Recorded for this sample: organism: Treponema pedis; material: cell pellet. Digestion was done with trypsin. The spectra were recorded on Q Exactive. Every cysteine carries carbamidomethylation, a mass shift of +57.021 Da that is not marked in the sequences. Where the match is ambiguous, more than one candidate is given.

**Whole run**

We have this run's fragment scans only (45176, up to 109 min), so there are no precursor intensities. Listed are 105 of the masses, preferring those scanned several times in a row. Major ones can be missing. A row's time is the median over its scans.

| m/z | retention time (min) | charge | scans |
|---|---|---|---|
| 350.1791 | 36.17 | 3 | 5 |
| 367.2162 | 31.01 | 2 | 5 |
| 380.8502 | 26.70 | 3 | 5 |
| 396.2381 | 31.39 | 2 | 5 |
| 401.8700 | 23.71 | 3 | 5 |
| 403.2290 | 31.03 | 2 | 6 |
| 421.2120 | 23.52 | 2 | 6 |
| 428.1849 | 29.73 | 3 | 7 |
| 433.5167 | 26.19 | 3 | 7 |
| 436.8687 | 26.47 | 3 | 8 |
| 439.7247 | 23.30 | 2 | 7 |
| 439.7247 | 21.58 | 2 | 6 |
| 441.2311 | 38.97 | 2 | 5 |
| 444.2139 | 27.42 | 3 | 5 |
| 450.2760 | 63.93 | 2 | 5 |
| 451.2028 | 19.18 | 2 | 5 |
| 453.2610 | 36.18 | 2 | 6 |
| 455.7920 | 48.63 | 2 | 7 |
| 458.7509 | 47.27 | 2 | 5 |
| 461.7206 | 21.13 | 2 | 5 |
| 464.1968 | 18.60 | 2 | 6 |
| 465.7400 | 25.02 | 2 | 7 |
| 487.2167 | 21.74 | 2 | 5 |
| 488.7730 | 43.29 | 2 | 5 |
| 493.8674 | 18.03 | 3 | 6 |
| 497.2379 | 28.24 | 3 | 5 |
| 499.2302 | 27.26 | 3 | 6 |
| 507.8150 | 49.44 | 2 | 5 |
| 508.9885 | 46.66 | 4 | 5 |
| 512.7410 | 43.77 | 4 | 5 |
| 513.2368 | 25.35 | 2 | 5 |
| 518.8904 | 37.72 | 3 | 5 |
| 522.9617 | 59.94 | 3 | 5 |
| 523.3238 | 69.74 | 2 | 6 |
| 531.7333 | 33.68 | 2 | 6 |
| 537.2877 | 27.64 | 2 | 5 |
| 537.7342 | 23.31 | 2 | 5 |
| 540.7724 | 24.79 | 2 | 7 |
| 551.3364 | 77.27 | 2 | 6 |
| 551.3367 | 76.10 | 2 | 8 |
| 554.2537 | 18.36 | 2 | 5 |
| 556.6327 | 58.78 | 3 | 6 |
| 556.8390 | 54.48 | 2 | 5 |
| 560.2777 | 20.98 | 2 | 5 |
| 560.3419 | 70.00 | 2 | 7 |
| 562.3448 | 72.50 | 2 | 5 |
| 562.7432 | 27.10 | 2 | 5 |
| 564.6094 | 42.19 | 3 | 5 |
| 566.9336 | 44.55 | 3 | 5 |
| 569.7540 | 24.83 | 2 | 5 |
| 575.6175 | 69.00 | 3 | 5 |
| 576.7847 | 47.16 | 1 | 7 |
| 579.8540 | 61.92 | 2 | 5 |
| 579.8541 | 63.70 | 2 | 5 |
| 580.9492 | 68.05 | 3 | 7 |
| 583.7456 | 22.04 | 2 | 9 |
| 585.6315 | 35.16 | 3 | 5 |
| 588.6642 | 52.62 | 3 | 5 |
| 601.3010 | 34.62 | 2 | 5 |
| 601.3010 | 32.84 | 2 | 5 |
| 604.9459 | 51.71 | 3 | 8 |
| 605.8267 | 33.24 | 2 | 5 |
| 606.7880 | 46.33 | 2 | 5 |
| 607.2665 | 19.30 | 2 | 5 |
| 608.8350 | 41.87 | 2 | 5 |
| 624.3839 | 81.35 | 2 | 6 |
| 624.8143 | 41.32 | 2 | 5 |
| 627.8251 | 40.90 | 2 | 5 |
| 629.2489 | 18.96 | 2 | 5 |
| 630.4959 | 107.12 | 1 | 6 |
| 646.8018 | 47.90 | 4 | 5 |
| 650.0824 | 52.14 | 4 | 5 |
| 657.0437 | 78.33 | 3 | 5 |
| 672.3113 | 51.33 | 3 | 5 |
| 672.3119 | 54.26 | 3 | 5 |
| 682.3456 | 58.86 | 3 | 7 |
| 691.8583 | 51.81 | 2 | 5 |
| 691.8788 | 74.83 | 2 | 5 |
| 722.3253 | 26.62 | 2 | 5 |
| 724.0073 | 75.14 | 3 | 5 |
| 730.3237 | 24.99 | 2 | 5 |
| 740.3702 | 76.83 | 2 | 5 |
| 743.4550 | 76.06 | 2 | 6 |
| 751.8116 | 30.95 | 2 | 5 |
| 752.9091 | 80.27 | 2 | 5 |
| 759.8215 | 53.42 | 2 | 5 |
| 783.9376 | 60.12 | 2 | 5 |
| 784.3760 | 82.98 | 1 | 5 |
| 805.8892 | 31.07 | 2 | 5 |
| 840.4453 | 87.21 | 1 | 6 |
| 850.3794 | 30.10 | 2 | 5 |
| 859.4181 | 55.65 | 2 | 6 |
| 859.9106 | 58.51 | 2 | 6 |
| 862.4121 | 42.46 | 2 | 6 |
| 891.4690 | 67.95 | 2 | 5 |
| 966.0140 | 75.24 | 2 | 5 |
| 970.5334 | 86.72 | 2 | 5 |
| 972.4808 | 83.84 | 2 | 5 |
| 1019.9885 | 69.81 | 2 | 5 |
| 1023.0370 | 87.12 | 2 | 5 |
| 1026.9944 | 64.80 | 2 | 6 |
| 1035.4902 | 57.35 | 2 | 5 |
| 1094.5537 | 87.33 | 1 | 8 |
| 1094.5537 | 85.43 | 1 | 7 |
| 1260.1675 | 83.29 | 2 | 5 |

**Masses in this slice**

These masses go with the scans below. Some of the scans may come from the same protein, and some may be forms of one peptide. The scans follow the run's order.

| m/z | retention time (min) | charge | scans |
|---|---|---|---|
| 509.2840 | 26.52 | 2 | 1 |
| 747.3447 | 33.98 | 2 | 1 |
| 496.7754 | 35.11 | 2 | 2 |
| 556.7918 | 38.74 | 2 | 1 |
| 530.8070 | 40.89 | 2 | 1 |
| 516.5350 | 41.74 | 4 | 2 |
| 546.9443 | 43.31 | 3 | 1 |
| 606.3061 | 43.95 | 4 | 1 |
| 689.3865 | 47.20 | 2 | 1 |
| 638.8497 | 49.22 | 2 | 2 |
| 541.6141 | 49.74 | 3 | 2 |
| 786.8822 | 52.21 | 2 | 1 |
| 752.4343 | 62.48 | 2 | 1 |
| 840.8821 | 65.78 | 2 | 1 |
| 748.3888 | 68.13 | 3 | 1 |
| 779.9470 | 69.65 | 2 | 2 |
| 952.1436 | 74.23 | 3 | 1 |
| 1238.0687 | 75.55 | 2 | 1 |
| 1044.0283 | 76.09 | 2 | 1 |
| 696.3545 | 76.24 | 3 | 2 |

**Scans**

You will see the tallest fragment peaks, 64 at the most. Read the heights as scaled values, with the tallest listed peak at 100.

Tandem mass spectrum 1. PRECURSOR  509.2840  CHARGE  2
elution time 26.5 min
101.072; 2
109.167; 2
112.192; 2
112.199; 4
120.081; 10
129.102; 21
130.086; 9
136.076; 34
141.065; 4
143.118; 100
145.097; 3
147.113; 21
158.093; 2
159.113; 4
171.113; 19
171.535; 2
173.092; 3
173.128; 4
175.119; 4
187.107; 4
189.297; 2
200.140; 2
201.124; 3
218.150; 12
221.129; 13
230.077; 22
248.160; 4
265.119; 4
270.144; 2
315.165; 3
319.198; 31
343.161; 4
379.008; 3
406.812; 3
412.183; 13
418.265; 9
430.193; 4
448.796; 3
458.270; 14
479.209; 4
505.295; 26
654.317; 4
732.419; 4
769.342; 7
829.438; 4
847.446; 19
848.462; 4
Annotation:
- 147.113: y1 +K
- 218.150: y2 +A
- 319.198: y3 +T
- 418.265: y4 +V
- 505.295: y5 +S
- 732.419: y7 +NI
- 847.446: y8 +D
- 171.113: b2 +AV
- 129.102: y1-18
- 130.086: y1-17
- 200.140: y2-18
- 201.124: y2-17
- 829.438: y8-18
- 143.118: a2
- 145.097: internal TA-28
- 159.113: internal SV-28
- 173.092: internal TA
- 187.107: internal SV
- 230.077: internal DN
- 315.165: internal NIS
- 343.161: internal DNI
- 430.193: internal DNIS
Match: AVDNISVTAK
How sure: 99%

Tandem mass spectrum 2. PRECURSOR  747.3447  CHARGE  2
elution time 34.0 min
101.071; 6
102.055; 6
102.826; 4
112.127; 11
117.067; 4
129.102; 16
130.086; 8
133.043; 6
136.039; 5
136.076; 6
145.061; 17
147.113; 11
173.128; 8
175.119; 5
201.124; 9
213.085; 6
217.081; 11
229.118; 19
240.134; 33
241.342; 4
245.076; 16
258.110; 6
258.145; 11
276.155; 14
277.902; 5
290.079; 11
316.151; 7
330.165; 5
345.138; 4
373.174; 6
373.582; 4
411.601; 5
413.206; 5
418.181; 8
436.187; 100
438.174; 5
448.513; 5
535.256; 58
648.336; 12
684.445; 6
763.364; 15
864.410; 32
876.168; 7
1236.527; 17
Annotation:
- 147.113: y1 +K
- 276.155: y2 +E
- 436.187: y3 +C
- 535.256: y4 +V
- 648.336: y5 +I
- 763.364: y6 +D
- 864.410: y7 +T
- 1236.527: y10 +DEQ
- 145.061: b2 +GS
- 258.145: b3 +L
- 373.174: b4 +D
- 129.102: y1-18
- 130.086: y1-17
- 418.181: y3-18
- 240.134: b3-18
- 117.067: a2
- 173.128: internal SL-28
- 201.124: internal SL
- 217.081: internal TD
- 229.118: internal LD
- 245.076: internal DE
- 258.110: internal EQ
- 290.079: internal CE
- 316.151: internal SLD
- 330.165: internal TDI
- 345.138: internal QTD
- 101.071: immonium Q
- 102.055: immonium E
- 133.043: immonium C(cam)
Match: GSLDEQTDIVCEK
How sure: 99%

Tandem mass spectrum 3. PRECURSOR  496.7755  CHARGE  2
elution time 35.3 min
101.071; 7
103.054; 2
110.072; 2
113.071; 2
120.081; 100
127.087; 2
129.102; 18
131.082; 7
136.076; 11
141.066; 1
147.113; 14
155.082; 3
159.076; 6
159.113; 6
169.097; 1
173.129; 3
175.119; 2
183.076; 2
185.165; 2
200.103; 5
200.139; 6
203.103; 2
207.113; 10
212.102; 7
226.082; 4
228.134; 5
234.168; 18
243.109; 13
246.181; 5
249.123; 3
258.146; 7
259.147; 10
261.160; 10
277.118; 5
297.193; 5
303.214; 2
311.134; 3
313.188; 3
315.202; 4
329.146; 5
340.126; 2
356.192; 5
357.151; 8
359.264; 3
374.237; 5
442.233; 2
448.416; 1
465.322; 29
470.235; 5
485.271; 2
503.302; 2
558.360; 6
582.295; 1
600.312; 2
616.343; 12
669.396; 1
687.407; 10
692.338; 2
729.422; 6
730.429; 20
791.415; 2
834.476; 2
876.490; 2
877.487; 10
Annotation:
- 147.113: y1 +K
- 246.181: y2 +V
- 359.264: y3 +L
- 558.360: y5 +AQ
- 687.407: y6 +E
- 834.476: y7 +F
- 159.076: b2 +AS
- 129.102: y1-18
- 669.396: y6-18
- 141.066: b2-18
- 131.082: a2
- 311.134: internal EAQ-18
- 313.188: internal AQL
- 329.146: internal EAQ
- 101.071: immonium Q
- 120.081: immonium F
Match: ASFEAQLVK
How sure: 99%

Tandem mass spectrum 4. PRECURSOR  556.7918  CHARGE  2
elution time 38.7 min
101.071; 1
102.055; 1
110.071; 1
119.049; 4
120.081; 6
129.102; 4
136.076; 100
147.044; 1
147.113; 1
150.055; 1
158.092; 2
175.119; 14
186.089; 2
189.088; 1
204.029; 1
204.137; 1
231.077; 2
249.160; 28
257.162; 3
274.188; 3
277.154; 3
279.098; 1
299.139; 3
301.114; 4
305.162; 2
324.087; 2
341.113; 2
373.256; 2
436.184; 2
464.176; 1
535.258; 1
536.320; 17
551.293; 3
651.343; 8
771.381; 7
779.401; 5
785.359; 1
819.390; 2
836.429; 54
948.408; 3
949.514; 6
Annotation:
- 175.119: y1 +R
- 274.188: y2 +V
- 373.256: y3 +V
- 536.320: y4 +Y
- 651.343: y5 +D
- 779.401: y6 +Q
- 836.429: y7 +G
- 949.514: y8 +L
- 277.154: b2 +YL
- 158.092: y1-17
- 257.162: y2-17
- 249.160: a2
- 186.089: internal GQ
- 279.098: internal DY
- 301.114: internal GQD
- 464.176: internal GQDY
- 101.071: immonium Q
- 136.076: immonium Y
Match: YLGQDYVVR
How sure: 99%

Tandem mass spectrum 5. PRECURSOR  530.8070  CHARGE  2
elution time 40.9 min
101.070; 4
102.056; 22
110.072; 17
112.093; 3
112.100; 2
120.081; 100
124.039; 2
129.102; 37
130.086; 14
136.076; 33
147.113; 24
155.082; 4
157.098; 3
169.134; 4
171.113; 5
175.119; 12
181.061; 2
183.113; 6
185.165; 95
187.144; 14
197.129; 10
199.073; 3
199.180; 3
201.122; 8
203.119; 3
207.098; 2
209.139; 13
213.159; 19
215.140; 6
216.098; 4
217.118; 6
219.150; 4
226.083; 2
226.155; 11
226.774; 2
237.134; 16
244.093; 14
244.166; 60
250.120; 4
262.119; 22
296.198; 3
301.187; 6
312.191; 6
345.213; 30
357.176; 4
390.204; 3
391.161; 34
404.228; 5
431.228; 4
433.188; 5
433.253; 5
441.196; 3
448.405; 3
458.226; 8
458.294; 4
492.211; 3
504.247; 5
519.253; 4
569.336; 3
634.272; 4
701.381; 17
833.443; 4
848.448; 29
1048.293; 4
Annotation:
- 147.113: y1 +K
- 244.166: y2 +P
- 345.213: y3 +T
- 458.294: y4 +I
- 701.381: y6 +NE
- 848.448: y7 +F
- 213.159: b2 +IV
- 129.102: y1-18
- 130.086: y1-17
- 226.155: y2-18
- 569.336: y5-18
- 185.165: a2
- 187.144: internal IT-28
- 197.129: internal IT-18
- 215.140: internal IT
- 216.098: internal NE-28
- 226.083: internal NE-18
- 244.093: internal NE
- 262.119: internal FN
- 312.191: internal ITP
- 357.176: internal NEI
- 391.161: internal FNE
- 458.226: internal NEIT
- 504.247: internal FNEI
- 102.056: immonium E
- 120.081: immonium F
Match: IVFNEITPK
How sure: 99%

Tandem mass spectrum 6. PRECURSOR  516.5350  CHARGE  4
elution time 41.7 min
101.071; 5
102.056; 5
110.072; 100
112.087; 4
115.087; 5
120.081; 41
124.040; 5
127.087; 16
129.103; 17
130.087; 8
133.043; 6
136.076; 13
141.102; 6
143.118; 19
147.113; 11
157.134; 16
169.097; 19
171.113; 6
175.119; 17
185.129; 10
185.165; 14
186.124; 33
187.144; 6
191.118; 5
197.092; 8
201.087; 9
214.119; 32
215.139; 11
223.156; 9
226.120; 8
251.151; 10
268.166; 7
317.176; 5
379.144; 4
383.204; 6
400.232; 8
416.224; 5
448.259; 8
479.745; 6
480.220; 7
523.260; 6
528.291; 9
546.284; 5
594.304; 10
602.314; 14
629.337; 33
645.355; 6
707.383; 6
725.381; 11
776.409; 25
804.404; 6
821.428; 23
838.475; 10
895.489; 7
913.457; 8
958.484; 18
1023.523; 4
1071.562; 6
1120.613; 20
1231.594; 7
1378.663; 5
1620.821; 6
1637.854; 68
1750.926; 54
Annotation:
- 175.119: y1 +R
- 400.232: y4 +GPA
- 528.291: y5 +Q
- 629.337: y6 +T
- 776.409: y7 +F
- 913.457: y8 +H
- 1637.854: y14
- 1750.926: y15 +I
- 214.119: b2 +VN
- 383.204: y4-17
- 1023.523: y9-18
- 1620.821: y14-17
- 197.092: b2-17
- 186.124: a2
- 141.102: internal PA-28
- 169.097: internal PA
- 187.144: internal IT-28
- 215.139: internal IT
- 226.120: internal GPA
- 101.071: immonium Q
- 102.056: immonium E
- 110.072: immonium H
- 112.087: immonium R-17
- 120.081: immonium F
Match: VNVITLRPEQHFTQGPAR
How sure: 99%

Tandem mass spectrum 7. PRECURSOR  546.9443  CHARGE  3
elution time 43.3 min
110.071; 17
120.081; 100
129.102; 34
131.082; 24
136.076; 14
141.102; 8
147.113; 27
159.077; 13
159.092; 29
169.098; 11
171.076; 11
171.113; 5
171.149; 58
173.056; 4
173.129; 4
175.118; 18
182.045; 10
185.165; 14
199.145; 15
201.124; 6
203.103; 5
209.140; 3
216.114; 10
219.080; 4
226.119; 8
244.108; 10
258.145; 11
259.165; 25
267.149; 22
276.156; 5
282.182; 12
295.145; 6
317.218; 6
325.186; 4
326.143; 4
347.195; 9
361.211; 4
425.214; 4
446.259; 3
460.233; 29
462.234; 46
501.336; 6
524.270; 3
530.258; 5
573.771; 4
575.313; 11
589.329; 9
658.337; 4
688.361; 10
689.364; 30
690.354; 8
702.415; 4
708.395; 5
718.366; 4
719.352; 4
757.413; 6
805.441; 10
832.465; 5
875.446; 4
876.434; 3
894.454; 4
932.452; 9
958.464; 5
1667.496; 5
Annotation:
- 147.113: y1 +K
- 276.156: y2 +E
- 347.195: y3 +A
- 446.259: y4 +V
- 575.313: y5 +E
- 958.464: y8 +HVM(+15.99)
- 530.258: y9^2 +T
- 573.771: y10^2 +S
- 199.145: b2 +VV
- 129.102: y1-18
- 258.145: y2-18
- 658.337: y6-64
- 757.413: y7-64
- 171.149: a2
- 326.143: internal STH
- 425.214: internal STHV
- 110.071: immonium H
- 120.081: immonium F
Match: VVFFSTHVM(+15.99)EVAEK
How sure: 99%

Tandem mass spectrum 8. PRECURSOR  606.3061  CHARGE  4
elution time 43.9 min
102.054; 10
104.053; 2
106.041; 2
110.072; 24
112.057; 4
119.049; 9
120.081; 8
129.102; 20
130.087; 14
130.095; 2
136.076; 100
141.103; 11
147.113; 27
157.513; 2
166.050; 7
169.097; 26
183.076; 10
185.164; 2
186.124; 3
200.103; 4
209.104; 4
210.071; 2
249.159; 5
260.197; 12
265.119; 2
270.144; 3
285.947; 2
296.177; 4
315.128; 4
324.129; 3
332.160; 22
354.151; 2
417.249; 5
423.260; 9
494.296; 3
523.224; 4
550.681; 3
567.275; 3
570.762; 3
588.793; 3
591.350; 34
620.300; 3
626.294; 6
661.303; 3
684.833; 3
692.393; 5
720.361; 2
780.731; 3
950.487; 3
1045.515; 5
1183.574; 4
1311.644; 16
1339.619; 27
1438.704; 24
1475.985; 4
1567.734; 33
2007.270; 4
Annotation:
- 147.113: y1 +K
- 260.197: y2 +L
- 423.260: y3 +Y
- 494.296: y4 +A
- 591.350: y5 +P
- 296.177: y5^2
- 692.393: y6 +T
- 950.487: y16^2
- 200.103: b2 +AQ
- 315.128: b3 +D
- 523.224: b5 +AH
- 588.793: b11^2
- 1339.619: b12 +Y
- 1438.704: b13 +V
- 1567.734: b14 +E
- 129.102: y1-18
- 130.087: y1-17
- 183.076: b2-17
- 1311.644: a12
- 141.103: internal PA-28
- 169.097: internal PA
- 209.104: internal AH
- 265.119: internal TY
- 270.144: internal TPA
- 324.129: internal DAH
- 332.160: internal PAY
- 102.054: immonium E
- 110.072: immonium H
- 136.076: immonium Y
Match: AQDAHEGIRPTYVEYTPAYLK
How sure: 99%

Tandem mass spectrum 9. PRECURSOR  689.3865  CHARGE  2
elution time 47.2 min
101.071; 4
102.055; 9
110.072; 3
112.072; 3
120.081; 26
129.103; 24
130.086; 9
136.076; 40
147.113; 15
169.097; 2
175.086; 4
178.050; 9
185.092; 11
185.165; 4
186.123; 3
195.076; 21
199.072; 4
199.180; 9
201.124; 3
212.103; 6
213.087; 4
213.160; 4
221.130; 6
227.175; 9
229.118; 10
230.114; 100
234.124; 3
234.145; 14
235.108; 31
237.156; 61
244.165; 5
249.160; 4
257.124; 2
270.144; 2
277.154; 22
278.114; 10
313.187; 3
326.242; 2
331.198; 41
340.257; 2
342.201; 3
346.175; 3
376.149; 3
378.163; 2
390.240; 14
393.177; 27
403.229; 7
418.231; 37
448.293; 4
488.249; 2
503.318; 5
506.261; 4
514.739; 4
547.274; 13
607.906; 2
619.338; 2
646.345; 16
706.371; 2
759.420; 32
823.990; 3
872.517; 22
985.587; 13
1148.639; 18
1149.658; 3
Annotation:
- 147.113: y1 +K
- 234.145: y2 +S
- 331.198: y3 +P
- 418.231: y4 +S
- 547.274: y5 +E
- 646.345: y6 +V
- 759.420: y7 +I
- 872.517: y8 +I
- 985.587: y9 +L
- 230.114: b2 +TQ
- 393.177: b3 +Y
- 506.261: b4 +L
- 619.338: b5 +I
- 129.103: y1-18
- 130.086: y1-17
- 313.187: y3-18
- 212.103: b2-18
- 213.087: b2-17
- 376.149: b3-17
- 488.249: b4-18
- 185.092: internal SP
- 185.165: internal IV-28
- 199.180: internal LI-28
- 201.124: internal VE-28
- 213.160: internal IV
- 227.175: internal LI
- 229.118: internal VE
- 249.160: internal YL-28
- 277.154: internal YL
- 326.242: internal IIV
- 340.257: internal LII
- 342.201: internal IVE
- 390.240: internal YLI
- 101.071: immonium Q
- 102.055: immonium E
- 136.076: immonium Y
Match: TQYLIIVESPSK
How sure: 99%

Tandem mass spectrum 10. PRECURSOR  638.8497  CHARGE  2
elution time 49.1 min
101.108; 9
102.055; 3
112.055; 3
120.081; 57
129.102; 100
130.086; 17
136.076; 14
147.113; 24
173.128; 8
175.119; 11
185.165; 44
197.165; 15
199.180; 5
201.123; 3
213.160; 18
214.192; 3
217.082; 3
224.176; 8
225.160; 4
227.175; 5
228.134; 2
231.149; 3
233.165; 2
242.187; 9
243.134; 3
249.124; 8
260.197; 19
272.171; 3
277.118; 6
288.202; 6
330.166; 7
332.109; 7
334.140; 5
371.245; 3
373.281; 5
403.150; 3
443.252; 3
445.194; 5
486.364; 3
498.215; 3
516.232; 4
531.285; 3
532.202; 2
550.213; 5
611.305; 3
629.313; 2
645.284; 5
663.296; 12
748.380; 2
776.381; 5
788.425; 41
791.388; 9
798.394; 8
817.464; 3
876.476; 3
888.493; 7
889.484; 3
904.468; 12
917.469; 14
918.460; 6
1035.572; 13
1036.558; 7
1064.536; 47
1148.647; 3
Annotation:
- 175.119: y1 +R
- 288.202: y2 +L
- 531.285: y4 +NE
- 788.425: y7 +GSL
- 917.469: y8 +E
- 1064.536: y9 +F
- 213.160: b2 +IV
- 185.165: a2
- 334.140: internal FEG
- 102.055: immonium E
- 120.081: immonium F
Match: IVFEGSLNELR
How sure: 99%
Looks chimeric with: KLFADSELILK, charge 2, m/z 638.88; its peaks: y1 147.113, b2 242.187, y2 260.197, y3 373.281, y4 486.364, b7 791.388, y7 817.464, y9 1035.572, y10 1148.647

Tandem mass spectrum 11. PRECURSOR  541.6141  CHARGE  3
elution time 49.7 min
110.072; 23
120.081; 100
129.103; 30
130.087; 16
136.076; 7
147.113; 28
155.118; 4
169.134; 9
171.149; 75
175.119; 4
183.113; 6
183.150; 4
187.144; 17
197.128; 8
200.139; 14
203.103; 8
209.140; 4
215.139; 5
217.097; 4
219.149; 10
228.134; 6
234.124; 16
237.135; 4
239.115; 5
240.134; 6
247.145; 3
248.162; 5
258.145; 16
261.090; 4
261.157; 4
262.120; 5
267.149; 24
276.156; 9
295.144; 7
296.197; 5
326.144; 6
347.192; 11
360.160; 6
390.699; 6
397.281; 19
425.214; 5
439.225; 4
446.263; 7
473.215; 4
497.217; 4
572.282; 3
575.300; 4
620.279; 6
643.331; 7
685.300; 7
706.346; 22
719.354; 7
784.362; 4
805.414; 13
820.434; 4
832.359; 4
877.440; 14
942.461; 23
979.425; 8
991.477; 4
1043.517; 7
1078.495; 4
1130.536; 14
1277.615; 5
Against scan 7, this peptide measures about 15.99 Da lighter. The peaks in common include scan 7's y1, y2, y3, y4 and y5. Moved by the same mass: that scan's y8 to 942.461.
Annotation:
- 147.113: y1 +K
- 276.156: y2 +E
- 347.192: y3 +A
- 446.263: y4 +V
- 575.300: y5 +E
- 706.346: y6 +M
- 805.414: y7 +V
- 942.461: y8 +H
- 1043.517: y9 +T
- 1130.536: y10 +S
- 1277.615: y11 +F
- 129.103: y1-18
- 130.087: y1-17
- 258.145: y2-18
- 171.149: a2
- 209.140: internal HV-28
- 219.149: internal VF-28
- 237.135: internal HV
- 239.115: internal TH
- 247.145: internal VF
- 261.090: internal ME
- 267.149: internal FF-28
- 295.144: internal FF
- 326.144: internal STH
- 360.160: internal VME
- 425.214: internal STHV
- 473.215: internal FSTH
- 497.217: internal HVME
- 110.072: immonium H
- 120.081: immonium F
Match: VVFFSTHVMEVAEK
How sure: 99%

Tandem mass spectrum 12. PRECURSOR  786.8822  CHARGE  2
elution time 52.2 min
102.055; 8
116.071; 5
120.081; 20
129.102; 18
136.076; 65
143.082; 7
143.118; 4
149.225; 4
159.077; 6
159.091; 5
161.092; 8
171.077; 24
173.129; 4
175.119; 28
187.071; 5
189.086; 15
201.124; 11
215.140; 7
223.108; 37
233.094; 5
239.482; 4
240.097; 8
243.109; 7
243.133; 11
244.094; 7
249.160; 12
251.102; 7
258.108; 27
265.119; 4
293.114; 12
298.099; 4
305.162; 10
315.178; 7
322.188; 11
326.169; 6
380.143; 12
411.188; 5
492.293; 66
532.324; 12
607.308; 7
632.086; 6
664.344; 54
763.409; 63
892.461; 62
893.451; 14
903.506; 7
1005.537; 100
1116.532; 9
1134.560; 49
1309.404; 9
Annotation:
- 175.119: y1 +R
- 322.188: y2 +F
- 492.293: y4 +AV
- 664.344: y6 +GD
- 763.409: y7 +V
- 892.461: y8 +E
- 1005.537: y9 +I
- 189.086: b2 +TS
- 305.162: y2-17
- 171.077: b2-18
- 258.108: b3-18
- 161.092: a2
- 159.077: internal DA-28
- 187.071: internal DA
- 215.140: internal EI-28
- 223.108: internal SY-28
- 233.094: internal SY-18
- 243.133: internal EI
- 244.094: internal GDA
- 251.102: internal SY
- 265.119: internal YE-28
- 293.114: internal YE
- 380.143: internal SYE
- 102.055: immonium E
- 120.081: immonium F
- 136.076: immonium Y
Match: TSSYEIEVGDAVFR
How sure: 99%

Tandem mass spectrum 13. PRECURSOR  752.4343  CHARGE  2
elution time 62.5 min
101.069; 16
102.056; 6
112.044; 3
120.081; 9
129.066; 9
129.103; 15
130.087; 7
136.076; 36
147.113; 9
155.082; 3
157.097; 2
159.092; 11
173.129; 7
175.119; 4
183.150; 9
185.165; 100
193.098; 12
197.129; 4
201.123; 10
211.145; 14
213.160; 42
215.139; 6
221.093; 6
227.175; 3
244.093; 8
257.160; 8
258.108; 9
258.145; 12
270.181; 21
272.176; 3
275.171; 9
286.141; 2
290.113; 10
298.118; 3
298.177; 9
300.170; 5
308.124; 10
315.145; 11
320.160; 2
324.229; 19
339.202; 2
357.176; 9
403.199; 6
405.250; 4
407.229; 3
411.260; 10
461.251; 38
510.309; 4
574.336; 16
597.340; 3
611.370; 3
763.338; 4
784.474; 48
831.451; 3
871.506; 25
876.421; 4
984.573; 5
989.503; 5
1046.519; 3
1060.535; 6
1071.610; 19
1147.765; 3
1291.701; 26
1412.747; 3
Annotation:
- 147.113: y1 +K
- 275.171: y2 +Q
- 461.251: y3 +W
- 574.336: y4 +L
- 784.474: y6 +PL
- 871.506: y7 +S
- 984.573: y8 +L
- 1071.610: y9 +S
- 1291.701: y11 +GY
- 213.160: b2 +LV
- 270.181: b3 +G
- 129.103: y1-18
- 130.087: y1-17
- 257.160: y2-18
- 258.145: y2-17
- 185.165: a2
- 157.097: internal VG
- 173.129: internal SL-28
- 183.150: internal PL-28
- 193.098: internal GY-28
- 201.123: internal SL
- 211.145: internal PL
- 221.093: internal GY
- 227.175: internal LL
- 272.176: internal LW-28
- 290.113: internal GYS-18
- 298.177: internal LSP
- 300.170: internal LW
- 308.124: internal GYS
- 315.145: internal WQ
- 320.160: internal VGY
- 324.229: internal PLL
- 411.260: internal LSPL
- 510.309: internal PLLW
- 136.076: immonium Y
- 159.092: immonium W
Match: LVGYSLSPLLWQK
How sure: 99%

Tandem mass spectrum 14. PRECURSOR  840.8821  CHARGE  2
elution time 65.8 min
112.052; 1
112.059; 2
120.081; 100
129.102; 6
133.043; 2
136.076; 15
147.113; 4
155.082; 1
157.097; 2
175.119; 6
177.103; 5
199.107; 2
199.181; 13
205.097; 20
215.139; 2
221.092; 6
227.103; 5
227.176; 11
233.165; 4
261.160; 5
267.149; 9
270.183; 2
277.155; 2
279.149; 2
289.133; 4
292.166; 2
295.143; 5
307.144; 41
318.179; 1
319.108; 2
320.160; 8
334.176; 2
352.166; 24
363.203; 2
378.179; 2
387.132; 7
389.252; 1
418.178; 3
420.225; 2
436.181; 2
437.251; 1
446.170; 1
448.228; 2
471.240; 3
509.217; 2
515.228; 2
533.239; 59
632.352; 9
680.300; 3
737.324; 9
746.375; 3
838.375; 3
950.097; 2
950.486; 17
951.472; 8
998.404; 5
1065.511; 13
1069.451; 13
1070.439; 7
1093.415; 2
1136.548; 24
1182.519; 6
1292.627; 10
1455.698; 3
Annotation:
- 147.113: y1 +K
- 307.144: y2 +C
- 436.181: y3 +E
- 533.239: y4 +P
- 680.300: y5 +F
- 737.324: y6 +G
- 838.375: y7 +T
- 998.404: y8 +C
- 1069.451: y9 +A
- 1182.519: y10 +L
- 205.097: b2 +FG
- 352.166: b3 +F
- 129.102: y1-18
- 289.133: y2-18
- 418.178: y3-18
- 515.228: y4-18
- 177.103: a2
- 199.107: internal PE-28
- 227.103: internal PE
- 233.165: internal FL-28
- 261.160: internal FL
- 267.149: internal FF-28
- 295.143: internal FF
- 319.108: internal CTG
- 387.132: internal PEC
- 120.081: immonium F
- 133.043: immonium C(cam)
Match: FGFFLACTGFPECK
How sure: 99%

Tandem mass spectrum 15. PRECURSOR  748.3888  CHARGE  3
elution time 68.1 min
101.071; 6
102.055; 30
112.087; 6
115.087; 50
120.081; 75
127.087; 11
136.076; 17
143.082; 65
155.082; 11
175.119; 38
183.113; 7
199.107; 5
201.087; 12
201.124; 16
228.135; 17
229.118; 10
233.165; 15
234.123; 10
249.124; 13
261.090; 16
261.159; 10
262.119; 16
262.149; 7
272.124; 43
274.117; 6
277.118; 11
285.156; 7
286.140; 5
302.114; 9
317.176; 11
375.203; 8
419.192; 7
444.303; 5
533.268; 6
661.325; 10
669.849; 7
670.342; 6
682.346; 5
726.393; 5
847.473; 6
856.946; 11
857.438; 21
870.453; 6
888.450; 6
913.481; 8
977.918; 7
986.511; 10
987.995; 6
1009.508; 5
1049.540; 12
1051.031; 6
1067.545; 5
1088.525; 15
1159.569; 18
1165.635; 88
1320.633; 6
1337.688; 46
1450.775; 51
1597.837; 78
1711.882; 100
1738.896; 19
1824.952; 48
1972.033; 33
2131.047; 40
Annotation:
- 175.119: y1 +R
- 444.303: y3 +IR
- 1165.635: y10
- 1337.688: y12 +GD
- 1450.775: y13 +I
- 1597.837: y14 +F
- 1711.882: y15 +N
- 1824.952: y16 +L
- 1972.033: y17 +F
- 986.511: y17^2
- 1051.031: y18^2 +E
- 143.082: b2 +AA
- 272.124: b3 +E
- 419.192: b4 +F
- 1049.540: y9-17
- 888.450: b8-18
- 1159.569: b11-18
- 115.087: a2
- 201.087: internal AE
- 228.135: internal LN
- 233.165: internal FL-28
- 234.123: internal NF-28
- 249.124: internal EF-28
- 261.159: internal FL
- 262.119: internal NF
- 277.118: internal EF
- 286.140: internal IGD
- 375.203: internal FLN
- 102.055: immonium E
- 112.087: immonium R-17
- 120.081: immonium F
- 136.076: immonium Y
Match: AAEFLNFIGDVYGVSSEIRR
How sure: 99%

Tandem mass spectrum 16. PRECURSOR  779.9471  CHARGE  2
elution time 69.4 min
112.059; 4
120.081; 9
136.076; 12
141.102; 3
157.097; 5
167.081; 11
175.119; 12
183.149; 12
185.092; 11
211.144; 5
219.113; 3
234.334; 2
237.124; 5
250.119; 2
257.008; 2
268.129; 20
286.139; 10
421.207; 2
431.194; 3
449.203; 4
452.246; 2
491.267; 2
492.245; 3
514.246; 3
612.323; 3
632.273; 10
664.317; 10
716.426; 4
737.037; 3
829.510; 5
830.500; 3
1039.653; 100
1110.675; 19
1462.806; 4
Annotation:
- 175.119: y1 +R
- 716.426: y6
- 829.510: y7 +I
- 1039.653: y9 +PI
- 1110.675: y10 +A
- 185.092: b2 +PS
- 286.139: b3 +T
- 449.203: b4 +Y
- 167.081: b2-18
- 268.129: b3-18
- 431.194: b4-18
- 157.097: a2
- 421.207: a4
- 183.149: internal PI-28
- 211.144: internal PI
- 136.076: immonium Y
Match: PSTYAPIISVLLER
How sure: 99%

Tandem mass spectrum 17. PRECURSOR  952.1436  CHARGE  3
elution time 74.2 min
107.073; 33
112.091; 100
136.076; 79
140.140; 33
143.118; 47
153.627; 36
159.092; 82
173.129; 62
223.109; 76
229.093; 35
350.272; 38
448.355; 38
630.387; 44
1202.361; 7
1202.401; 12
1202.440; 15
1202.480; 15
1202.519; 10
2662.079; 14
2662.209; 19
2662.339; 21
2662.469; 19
Annotation: no ion series assigned
Match: unidentified

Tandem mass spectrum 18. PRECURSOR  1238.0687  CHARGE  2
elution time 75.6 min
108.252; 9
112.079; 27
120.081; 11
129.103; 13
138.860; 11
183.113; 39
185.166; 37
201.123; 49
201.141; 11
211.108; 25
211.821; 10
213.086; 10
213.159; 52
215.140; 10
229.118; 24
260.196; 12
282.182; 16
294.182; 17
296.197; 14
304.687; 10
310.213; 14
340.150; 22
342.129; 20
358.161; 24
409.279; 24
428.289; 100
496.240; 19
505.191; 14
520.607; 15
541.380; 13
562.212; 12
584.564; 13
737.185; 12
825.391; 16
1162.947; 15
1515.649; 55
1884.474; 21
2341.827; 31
Annotation:
- 294.182: y2 +FK
- 496.240: y4 +SD
- 825.391: y7 +TLD
- 1515.649: y12
- 229.118: b2 +EV
- 358.161: b3 +E
- 129.103: y1-18
- 211.108: b2-18
- 340.150: b3-18
- 201.123: a2
- 342.129: internal PDE
- 505.191: internal PDEY
- 120.081: immonium F
Match: EVEVENFIPDEYWTLDSDFK
How sure: 90%

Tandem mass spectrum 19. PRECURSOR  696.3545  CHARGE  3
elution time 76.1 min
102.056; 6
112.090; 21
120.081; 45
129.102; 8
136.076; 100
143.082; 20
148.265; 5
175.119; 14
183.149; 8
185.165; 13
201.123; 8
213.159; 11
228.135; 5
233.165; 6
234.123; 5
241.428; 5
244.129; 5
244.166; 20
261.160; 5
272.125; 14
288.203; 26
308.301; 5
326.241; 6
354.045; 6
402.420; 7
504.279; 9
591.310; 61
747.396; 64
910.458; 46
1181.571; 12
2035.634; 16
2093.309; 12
Compared with scan 15, the neutral mass is about 156.10 Da lighter. Shared peaks include that scan's b2, b3 and y1. Moved by the same mass: that scan's y3 to 288.203 (y2 here), y12 to 1181.571 (y11 here).
Annotation:
- 175.119: y1 +R
- 288.203: y2 +I
- 504.279: y4 +SE
- 591.310: y5 +S
- 747.396: y7 +GV
- 910.458: y8 +Y
- 1181.571: y11 +GDV
- 143.082: b2 +AA
- 272.125: b3 +E
- 244.129: a3
- 228.135: internal LN
- 233.165: internal FL-28
- 261.160: internal FL
- 102.056: immonium E
- 120.081: immonium F
- 136.076: immonium Y
Match: AAEFLNFIGDVYGVSSEIR
How sure: 99%

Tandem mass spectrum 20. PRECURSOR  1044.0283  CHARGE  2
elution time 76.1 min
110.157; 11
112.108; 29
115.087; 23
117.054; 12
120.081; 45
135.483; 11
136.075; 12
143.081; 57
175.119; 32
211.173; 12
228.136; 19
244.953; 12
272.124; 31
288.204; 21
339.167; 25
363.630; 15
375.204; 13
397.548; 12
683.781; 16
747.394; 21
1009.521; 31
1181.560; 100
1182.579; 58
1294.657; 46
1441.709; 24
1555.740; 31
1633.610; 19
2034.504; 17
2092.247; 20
The same neutral mass as scan 19, at another charge and at about the same time. Recurring here: that scan's b2, b3, y1, y2, y7 and y11.
Annotation:
- 175.119: y1 +R
- 288.204: y2 +I
- 747.394: y7
- 1009.521: y9 +VY
- 1181.560: y11 +GD
- 1294.657: y12 +I
- 1441.709: y13 +F
- 1555.740: y14 +N
- 143.081: b2 +AA
- 272.124: b3 +E
- 115.087: a2
- 375.204: internal FLN
- 120.081: immonium F
- 136.075: immonium Y
Match: AAEFLNFIGDVYGVSSEIR
How sure: 99%

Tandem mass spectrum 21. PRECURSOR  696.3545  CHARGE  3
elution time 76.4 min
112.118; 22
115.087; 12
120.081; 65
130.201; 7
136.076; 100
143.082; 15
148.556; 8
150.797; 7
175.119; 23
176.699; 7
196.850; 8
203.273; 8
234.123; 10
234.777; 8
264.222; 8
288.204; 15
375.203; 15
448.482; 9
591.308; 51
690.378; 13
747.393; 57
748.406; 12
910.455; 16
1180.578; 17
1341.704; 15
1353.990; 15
Same precursor as scan 19 and at about the same time. Recurring here: scan 19's b2, y1, y2, y5, y7 and y8.
Annotation:
- 175.119: y1 +R
- 288.204: y2 +I
- 591.308: y5 +SSE
- 690.378: y6 +V
- 747.393: y7 +G
- 910.455: y8 +Y
- 143.082: b2 +AA
- 115.087: a2
- 375.203: internal FLN
- 120.081: immonium F
- 136.076: immonium Y
Match: AAEFLNFIGDVYGVSSEIR
How sure: 90%

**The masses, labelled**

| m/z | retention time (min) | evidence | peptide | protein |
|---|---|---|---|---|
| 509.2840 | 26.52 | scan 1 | AVDNISVTAK | ABC transporter ATP-binding protein (S5ZN85) |
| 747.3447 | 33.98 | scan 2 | GSLDEQTDIVCEK | topA |
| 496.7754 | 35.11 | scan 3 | ASFEAQLVK | topA |
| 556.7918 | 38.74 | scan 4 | YLGQDYVVR | topA |
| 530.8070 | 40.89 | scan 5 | IVFNEITPK | topA |
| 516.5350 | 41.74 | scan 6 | VNVITLRPEQHFTQGPAR | topA |
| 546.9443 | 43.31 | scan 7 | VVFFSTHVM(+15.99)EVAEK | ABC transporter ATP-binding protein (S5ZN85) |
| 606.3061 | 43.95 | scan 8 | AQDAHEGIRPTYVEYTPAYLK | topA |
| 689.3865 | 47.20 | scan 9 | TQYLIIVESPSK | topA |
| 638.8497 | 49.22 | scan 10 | IVFEGSLNELR | ABC transporter ATP-binding protein (S5ZN85) |
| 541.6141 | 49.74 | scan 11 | VVFFSTHVMEVAEK | ABC transporter ATP-binding protein (S5ZN85) |
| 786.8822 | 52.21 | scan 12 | TSSYEIEVGDAVFR | topA |
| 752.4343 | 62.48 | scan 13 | LVGYSLSPLLWQK | topA |
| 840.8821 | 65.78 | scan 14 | FGFFLACTGFPECK | topA |
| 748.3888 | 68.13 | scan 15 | AAEFLNFIGDVYGVSSEIRR | ABC transporter ATP-binding protein (S5ZN85) |
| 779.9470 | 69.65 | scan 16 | PSTYAPIISVLLER | topA |
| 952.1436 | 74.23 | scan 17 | unknown | - |
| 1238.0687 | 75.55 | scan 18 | EVEVENFIPDEYWTLDSDFK | topA |
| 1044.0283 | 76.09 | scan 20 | AAEFLNFIGDVYGVSSEIR | ABC transporter ATP-binding protein (S5ZN85) |
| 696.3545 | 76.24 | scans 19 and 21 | AAEFLNFIGDVYGVSSEIR | ABC transporter ATP-binding protein (S5ZN85) |

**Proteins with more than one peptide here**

- Scans 1, 7, 10, 11, 15, 19, 20 and 21: 5 peptides of ABC transporter ATP-binding protein (TPE_1557, S5ZN85, Treponema pedis). These scans cover residues 18-27, 93-112, 186-199 and 212-222 of its 259 residues.
- Scans 2, 3, 4, 5, 6, 8, 9, 12, 13, 14, 16 and 18: 12 peptides of DNA topoisomerase 1 (topA, S6A1D6, Treponema pedis). These scans cover residues 27-38, 45-53, 134-142, 171-183, 205-224, 228-236, 364-384, 414-427, 464-481, 499-512, 592-604 and 616-629 of its 726 residues.